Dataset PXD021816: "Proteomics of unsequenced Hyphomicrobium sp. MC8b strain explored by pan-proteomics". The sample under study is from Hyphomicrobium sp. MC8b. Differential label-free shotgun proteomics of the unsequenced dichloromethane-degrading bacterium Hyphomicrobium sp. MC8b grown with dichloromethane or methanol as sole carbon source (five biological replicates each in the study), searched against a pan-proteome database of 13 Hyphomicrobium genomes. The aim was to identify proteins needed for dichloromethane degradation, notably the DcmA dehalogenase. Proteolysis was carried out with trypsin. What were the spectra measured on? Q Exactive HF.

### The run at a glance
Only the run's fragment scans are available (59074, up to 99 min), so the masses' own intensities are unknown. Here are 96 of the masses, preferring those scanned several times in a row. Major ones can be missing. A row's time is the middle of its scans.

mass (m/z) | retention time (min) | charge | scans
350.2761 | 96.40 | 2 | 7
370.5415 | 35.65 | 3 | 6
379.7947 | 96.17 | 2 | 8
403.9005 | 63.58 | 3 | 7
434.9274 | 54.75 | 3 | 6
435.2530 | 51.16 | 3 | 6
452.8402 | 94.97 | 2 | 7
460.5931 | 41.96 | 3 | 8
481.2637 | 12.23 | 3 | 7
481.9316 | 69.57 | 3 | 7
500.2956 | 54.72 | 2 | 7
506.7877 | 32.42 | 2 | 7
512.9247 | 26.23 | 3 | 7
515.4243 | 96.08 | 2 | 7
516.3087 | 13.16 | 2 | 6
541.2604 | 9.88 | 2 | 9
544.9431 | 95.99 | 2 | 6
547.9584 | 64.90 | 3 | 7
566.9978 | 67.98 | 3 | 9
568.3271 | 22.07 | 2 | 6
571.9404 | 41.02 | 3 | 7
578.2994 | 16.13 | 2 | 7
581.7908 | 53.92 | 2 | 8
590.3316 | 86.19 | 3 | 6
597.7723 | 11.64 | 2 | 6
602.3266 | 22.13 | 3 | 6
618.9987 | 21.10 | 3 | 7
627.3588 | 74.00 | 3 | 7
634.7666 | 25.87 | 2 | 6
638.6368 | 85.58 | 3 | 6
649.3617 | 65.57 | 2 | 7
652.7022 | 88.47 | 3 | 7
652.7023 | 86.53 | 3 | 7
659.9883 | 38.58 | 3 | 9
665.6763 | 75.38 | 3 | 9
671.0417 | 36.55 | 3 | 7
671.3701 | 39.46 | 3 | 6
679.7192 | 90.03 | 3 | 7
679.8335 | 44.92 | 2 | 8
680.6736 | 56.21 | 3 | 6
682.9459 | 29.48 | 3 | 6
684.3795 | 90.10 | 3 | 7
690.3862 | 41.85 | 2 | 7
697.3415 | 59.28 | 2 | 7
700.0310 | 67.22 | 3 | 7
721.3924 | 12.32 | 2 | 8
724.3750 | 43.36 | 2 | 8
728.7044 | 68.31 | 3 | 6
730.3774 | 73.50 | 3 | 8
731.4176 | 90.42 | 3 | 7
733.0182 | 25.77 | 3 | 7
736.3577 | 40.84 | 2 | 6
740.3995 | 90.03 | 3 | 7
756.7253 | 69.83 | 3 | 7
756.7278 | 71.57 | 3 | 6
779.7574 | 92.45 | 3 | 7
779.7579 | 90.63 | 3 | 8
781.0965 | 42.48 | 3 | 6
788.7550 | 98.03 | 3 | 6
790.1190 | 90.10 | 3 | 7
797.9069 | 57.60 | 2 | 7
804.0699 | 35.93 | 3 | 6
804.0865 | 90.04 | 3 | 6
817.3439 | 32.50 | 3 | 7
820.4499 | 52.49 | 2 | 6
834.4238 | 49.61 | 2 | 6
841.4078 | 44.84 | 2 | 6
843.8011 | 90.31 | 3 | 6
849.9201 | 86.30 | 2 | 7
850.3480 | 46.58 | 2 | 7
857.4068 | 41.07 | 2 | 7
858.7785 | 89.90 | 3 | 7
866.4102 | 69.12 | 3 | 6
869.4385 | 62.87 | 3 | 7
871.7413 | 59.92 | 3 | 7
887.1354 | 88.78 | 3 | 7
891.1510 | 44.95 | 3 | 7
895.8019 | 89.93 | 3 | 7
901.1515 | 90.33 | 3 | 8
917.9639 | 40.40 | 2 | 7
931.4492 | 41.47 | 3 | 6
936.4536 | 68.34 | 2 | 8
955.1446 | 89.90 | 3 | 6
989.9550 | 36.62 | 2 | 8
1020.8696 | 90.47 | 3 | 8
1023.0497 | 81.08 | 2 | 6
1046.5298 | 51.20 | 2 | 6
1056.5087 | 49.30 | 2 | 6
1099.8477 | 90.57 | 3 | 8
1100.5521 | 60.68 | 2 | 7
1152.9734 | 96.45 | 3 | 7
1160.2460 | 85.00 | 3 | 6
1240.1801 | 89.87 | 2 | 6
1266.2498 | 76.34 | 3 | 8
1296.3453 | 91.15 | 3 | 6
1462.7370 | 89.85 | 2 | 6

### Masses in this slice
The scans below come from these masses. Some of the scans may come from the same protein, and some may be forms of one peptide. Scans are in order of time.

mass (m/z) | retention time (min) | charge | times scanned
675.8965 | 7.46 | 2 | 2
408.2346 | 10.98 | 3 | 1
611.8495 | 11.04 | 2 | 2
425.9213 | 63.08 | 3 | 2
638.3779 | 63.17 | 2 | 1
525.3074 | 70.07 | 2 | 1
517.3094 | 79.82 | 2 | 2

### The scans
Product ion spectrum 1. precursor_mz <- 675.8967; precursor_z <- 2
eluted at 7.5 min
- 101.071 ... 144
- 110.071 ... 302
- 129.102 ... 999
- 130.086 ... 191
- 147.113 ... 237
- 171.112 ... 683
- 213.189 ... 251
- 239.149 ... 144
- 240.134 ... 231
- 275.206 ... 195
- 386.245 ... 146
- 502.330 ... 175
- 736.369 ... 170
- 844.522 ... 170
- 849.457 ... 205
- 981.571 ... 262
Fragment matches:
  147.11 y1 +K
  275.21 y2 +K
  502.33 y4 +VQ
  844.52 y8
  981.57 y9 +H
  171.11 b2 +VA
  736.37 b8
  849.46 b9 +I
  129.10 y1-H2O
  130.09 y1-NH3
  386.25 y3-NH3
  101.07 immonium Q
  110.07 immonium H
Rank 1: VAAQHTGAIVQKK (0.99)

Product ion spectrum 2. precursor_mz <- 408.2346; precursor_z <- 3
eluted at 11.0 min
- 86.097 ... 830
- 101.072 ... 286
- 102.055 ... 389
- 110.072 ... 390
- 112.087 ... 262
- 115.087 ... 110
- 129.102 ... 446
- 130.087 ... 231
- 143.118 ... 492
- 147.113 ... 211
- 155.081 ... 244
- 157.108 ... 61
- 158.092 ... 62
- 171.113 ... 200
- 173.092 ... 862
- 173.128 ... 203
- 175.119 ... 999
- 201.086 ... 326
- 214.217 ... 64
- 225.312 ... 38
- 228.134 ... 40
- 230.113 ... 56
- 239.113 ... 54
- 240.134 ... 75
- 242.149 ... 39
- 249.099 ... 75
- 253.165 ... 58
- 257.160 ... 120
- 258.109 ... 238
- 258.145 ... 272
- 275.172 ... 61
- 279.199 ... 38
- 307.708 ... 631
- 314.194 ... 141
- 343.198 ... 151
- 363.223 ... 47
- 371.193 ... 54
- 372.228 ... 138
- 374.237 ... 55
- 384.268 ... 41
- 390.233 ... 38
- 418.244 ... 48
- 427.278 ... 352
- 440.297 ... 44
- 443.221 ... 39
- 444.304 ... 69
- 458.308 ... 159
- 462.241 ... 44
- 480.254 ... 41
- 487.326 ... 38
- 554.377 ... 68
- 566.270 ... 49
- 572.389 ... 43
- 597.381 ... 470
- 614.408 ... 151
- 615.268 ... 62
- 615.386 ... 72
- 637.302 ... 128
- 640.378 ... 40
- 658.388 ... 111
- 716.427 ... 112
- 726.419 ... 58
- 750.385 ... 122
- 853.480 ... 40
Against scan 1, the neutral mass is about 128.10 Da lighter. Recurring here: scan 1's b2 and y1. Shifted by that mass: that scan's y4 to 374.24 (y3 here), y8 to 716.43 (y7 here), y9 to 853.48 (y8 here).
Fragment matches:
  147.11 y1 +K
  275.17 y2 +Q
  374.24 y3 +V
  487.33 y4 +I
  615.39 y6 +GA
  716.43 y7 +T
  853.48 y8 +H
  171.11 b2 +VA
  242.15 b3 +A
  129.10 y1-H2O
  130.09 y1-NH3
  257.16 y2-H2O
  258.15 y2-NH3
  418.24 y8-H2O^2+
  143.12 a2
  230.11 TGA internal
  343.20 TGAI internal
  86.10 immonium L/I
  101.07 immonium Q
  110.07 immonium H
Rank 1: VAAQHTGAIVQK (0.99)

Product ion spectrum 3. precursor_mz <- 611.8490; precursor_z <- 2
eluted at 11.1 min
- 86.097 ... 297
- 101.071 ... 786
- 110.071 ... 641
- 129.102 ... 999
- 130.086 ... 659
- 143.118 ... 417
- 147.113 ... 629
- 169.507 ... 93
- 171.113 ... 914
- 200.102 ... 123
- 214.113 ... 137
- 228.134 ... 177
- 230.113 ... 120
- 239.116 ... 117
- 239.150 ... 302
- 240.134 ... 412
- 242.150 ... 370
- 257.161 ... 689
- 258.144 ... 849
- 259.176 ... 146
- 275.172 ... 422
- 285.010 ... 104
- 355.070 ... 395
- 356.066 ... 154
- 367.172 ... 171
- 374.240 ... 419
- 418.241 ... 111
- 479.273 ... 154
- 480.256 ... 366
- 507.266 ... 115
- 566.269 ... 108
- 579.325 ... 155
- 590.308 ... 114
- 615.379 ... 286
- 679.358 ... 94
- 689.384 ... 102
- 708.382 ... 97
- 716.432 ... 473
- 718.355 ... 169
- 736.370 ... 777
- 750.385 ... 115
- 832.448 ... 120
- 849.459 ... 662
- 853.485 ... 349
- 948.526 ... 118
The same neutral mass as scan 2, in a different charge state and at about the same time. The peaks in common include scan 2's b2, b3, y1, y2, y3, y6, y7 and y8.
Fragment matches:
  147.11 y1 +K
  275.17 y2 +Q
  374.24 y3 +V
  615.38 y6 +GAI
  716.43 y7 +T
  853.49 y8 +H
  171.11 b2 +VA
  242.15 b3 +A
  507.27 b5 +QH
  736.37 b8 +TGA
  849.46 b9 +I
  948.53 b10 +V
  129.10 y1-H2O
  130.09 y1-NH3
  257.16 y2-H2O
  258.14 y2-NH3
  418.24 y8-H2O^2+
  590.31 b6-H2O
  718.36 b8-H2O
  143.12 a2
  479.27 a5
  708.38 a8
  200.10 AQ internal
  228.13 VQ internal
  230.11 TGA internal
  239.12 HT internal
  367.17 QHT internal
  86.10 immonium L/I
  101.07 immonium Q
  110.07 immonium H
Rank 1: VAAQHTGAIVQK (0.99)

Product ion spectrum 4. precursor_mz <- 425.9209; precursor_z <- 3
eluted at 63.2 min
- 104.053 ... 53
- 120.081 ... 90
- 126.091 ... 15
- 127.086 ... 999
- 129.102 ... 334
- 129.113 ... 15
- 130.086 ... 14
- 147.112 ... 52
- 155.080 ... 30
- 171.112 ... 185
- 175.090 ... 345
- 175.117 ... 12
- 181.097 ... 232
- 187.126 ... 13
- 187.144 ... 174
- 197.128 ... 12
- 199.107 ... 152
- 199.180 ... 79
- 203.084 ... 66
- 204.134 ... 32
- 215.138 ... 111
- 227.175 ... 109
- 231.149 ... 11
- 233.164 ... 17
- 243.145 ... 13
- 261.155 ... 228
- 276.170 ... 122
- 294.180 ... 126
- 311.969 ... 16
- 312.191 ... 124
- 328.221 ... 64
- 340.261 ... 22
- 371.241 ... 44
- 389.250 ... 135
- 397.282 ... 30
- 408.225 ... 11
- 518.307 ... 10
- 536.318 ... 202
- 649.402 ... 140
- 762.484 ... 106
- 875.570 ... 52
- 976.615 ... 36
Fragment matches:
  147.11 y1 +K
  204.13 y2 +G
  261.16 y3 +G
  389.25 y4 +K
  536.32 y5 +F
  649.40 y6 +I
  762.48 y7 +L
  875.57 y8 +L
  976.62 y9 +T
  203.08 b2 +AM
  129.10 y1-H2O
  130.09 y1-NH3
  243.15 y3-H2O
  371.24 y4-H2O
  175.09 a2
  294.18 PTL-H2O internal
  312.19 PTL internal
  328.22 TLL internal
  340.26 LLI internal
  104.05 immonium M
  120.08 immonium F
Rank 1: AMPTLLIFKGGK (0.99)

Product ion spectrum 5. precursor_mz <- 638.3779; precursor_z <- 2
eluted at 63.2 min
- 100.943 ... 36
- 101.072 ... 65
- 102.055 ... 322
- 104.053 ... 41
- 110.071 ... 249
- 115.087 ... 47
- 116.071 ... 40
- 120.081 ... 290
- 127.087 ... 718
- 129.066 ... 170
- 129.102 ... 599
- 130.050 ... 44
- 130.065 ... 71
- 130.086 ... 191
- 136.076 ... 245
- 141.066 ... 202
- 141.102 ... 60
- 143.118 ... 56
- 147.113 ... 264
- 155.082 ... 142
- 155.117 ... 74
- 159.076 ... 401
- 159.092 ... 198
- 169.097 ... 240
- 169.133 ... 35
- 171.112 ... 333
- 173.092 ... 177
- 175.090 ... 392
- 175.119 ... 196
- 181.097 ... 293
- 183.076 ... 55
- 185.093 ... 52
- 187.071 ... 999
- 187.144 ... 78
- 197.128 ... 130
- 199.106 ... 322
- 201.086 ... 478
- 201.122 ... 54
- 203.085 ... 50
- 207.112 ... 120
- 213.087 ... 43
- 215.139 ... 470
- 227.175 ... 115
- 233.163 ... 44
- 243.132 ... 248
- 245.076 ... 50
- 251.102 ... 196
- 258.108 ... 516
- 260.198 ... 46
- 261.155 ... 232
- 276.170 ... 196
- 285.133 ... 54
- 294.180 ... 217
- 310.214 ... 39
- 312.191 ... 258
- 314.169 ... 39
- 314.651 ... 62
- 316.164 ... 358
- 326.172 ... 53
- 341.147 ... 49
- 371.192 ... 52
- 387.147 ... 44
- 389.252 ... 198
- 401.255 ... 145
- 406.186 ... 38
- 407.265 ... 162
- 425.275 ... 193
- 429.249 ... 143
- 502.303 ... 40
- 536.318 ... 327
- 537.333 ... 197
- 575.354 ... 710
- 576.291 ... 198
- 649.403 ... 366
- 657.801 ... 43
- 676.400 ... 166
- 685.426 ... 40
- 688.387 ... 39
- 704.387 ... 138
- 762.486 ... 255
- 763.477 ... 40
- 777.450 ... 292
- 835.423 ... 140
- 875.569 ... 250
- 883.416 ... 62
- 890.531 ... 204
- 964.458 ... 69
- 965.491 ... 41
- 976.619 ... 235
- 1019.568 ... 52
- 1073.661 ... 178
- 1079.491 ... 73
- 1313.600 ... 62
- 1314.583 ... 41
The same neutral mass as scan 4, at another charge and at about the same time. Shared peaks include scan 4's y1, y3, y4, y5, y6, y7, y8 and y9.
Fragment matches:
  147.11 y1 +K
  261.16 y3 +GG
  389.25 y4 +K
  536.32 y5 +F
  649.40 y6 +I
  762.49 y7 +L
  875.57 y8 +L
  976.62 y9 +T
  1073.66 y10 +P
  537.33 y10^2+
  203.09 b2 +AM
  129.10 y1-H2O
  130.09 y1-NH3
  175.09 a2
  294.18 PTL-H2O internal
  312.19 PTL internal
  425.28 PTLL internal
  685.43 PTLLIF internal
  104.05 immonium M
  120.08 immonium F
Rank 1: AMPTLLIFKGGK (0.99)
Probably co-isolated: GEAELTTPAFLK (2+), giving b2 187.07, b3 258.11, y2 260.20, y3 407.27, y5 575.35, y6 676.40, y7 777.45, y8 890.53

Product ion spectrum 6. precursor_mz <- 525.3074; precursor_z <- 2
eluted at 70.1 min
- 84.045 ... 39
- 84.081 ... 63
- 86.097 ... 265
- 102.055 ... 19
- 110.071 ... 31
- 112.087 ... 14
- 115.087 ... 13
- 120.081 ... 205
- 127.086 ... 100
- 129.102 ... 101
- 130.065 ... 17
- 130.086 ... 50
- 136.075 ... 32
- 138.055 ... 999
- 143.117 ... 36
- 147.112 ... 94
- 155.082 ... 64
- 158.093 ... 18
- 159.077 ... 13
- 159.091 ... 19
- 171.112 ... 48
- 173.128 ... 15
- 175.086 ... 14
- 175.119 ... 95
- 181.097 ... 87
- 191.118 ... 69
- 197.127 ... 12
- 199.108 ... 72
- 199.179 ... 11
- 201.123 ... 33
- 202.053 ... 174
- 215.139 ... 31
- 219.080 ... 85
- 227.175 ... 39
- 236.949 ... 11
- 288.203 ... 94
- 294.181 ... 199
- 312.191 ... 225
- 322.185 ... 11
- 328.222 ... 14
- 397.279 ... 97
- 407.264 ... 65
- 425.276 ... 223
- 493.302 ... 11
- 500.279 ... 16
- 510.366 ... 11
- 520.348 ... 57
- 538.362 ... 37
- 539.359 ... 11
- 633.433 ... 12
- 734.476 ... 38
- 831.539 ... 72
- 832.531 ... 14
Fragment matches:
  147.11 y1 +K
  294.18 y2 +F
  407.26 y3 +I
  520.35 y4 +L
  633.43 y5 +L
  734.48 y6 +T
  831.54 y7 +P
  219.08 b2 +AM[+15.9949]
  129.10 y1-H2O
  130.09 y1-NH3
  155.08 b2-CH4SO
  312.19 PTL internal
  328.22 TLL internal
  425.28 PTLL internal
  538.36 PTLLI internal
  84.08 immonium K-NH3
  86.10 immonium L/I
  120.08 immonium F
Rank 1: AM[+15.9949]PTLLIFK (0.99)

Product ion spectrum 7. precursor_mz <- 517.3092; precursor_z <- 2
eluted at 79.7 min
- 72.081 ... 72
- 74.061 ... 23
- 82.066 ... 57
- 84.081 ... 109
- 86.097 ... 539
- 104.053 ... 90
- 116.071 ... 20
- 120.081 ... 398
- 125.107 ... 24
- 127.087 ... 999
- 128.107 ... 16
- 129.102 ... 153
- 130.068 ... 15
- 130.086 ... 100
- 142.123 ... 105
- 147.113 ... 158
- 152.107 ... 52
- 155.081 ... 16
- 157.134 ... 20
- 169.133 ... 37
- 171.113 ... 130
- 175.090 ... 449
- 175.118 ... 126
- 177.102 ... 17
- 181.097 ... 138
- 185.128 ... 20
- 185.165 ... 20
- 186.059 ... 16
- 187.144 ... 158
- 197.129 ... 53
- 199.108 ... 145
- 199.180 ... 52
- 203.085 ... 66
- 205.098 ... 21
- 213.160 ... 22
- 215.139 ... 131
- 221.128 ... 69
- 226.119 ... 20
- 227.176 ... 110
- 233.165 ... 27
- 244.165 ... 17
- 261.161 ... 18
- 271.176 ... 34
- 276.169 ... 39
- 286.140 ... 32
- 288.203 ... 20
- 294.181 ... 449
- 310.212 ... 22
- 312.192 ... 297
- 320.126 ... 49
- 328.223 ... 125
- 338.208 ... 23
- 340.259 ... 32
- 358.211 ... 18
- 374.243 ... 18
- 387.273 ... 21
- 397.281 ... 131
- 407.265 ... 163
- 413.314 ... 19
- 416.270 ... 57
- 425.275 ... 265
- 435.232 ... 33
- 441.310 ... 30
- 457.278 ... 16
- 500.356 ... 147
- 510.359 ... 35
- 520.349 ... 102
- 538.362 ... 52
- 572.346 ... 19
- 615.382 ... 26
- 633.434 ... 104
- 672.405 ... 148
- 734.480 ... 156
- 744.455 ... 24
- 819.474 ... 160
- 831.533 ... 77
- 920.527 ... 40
Compared with scan 6, the neutral mass is about 16.00 Da lighter. Shared peaks include that scan's y1, y2, y3, y4, y5, y6 and y7. Moved by the same mass: scan 6's b2 to 203.09.
Fragment matches:
  147.11 y1 +K
  294.18 y2 +F
  407.27 y3 +I
  520.35 y4 +L
  633.43 y5 +L
  734.48 y6 +T
  831.53 y7 +P
  416.27 y7^2+
  203.09 b2 +AM
  129.10 y1-H2O
  130.09 y1-NH3
  276.17 y2-H2O
  175.09 a2
  310.21 TLL-H2O internal
  312.19 PTL internal
  328.22 TLL internal
  340.26 LLI internal
  374.24 LIF internal
  425.28 PTLL internal
  441.31 TLLI internal
  538.36 PTLLI internal
  74.06 immonium T
  84.08 immonium K-NH3
  86.10 immonium L/I
  104.05 immonium M
  120.08 immonium F
Rank 1: AMPTLLIFK (0.99)

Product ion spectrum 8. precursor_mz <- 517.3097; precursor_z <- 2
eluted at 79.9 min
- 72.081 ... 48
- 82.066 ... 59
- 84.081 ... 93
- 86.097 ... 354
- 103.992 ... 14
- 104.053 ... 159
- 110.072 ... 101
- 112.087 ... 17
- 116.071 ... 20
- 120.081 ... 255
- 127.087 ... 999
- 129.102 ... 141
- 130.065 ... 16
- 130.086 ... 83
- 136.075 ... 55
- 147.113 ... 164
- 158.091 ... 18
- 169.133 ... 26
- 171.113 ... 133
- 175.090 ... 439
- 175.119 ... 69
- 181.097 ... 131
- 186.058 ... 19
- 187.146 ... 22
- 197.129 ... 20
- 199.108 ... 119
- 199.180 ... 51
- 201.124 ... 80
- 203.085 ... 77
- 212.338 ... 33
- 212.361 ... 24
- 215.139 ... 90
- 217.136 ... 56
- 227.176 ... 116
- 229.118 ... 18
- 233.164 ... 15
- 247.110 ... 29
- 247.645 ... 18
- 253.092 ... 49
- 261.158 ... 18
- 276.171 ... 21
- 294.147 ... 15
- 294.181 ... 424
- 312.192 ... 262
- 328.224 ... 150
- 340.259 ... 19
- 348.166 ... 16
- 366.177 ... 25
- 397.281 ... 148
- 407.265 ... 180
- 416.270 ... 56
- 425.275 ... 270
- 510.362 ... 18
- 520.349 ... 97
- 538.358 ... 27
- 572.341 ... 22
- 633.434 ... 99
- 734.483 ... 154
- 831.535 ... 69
The same precursor as scan 7 and at about the same time. Recurring here: that scan's y1, y2, y3, y4, y5, y6, y7 and y7^2+.
Fragment matches:
  147.11 y1 +K
  294.18 y2 +F
  407.27 y3 +I
  520.35 y4 +L
  633.43 y5 +L
  734.48 y6 +T
  831.54 y7 +P
  416.27 y7^2+
  203.09 b2 +AM
  129.10 y1-H2O
  130.09 y1-NH3
  276.17 y2-H2O
  175.09 a2
  171.11 PT-CO internal
  181.10 PT-H2O internal
  187.15 TL-CO internal
  197.13 TL-H2O internal
  199.11 PT internal
  199.18 LL-CO internal
  215.14 TL internal
  227.18 LL internal
  233.16 IF-CO internal
  261.16 IF internal
  312.19 PTL internal
  328.22 TLL internal
  340.26 LLI internal
  425.28 PTLL internal
  538.36 PTLLI internal
  84.08 immonium K-NH3
  86.10 immonium L/I
  104.05 immonium M
  120.08 immonium F
Rank 1: AMPTLLIFK (0.99)

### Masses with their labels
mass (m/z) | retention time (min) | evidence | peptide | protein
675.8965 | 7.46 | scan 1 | VAAQHTGAIVQKK | Thioredoxin (A0A1I7MV31)
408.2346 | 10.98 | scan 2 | VAAQHTGAIVQK | Thioredoxin (A0A1I7MV31)
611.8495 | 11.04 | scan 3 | VAAQHTGAIVQK | Thioredoxin (A0A1I7MV31)
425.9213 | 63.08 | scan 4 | AMPTLLIFKGGK | Thioredoxin (A0A1I7MV31)
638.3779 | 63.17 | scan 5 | AMPTLLIFKGGK | Thioredoxin (A0A1I7MV31)
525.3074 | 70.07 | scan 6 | AM[+15.9949]PTLLIFK | Thioredoxin (A0A1I7MV31)
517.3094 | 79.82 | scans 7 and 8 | AMPTLLIFK | Thioredoxin (A0A1I7MV31)

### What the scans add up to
- Scans 1, 2, 3, 4, 5, 6, 7 and 8: 4 peptides of Thioredoxin (SAMN04488557_0397, A0A1I7MV31, Hyphomicrobium facile). These scans cover residues 72-96 of its 110 residues.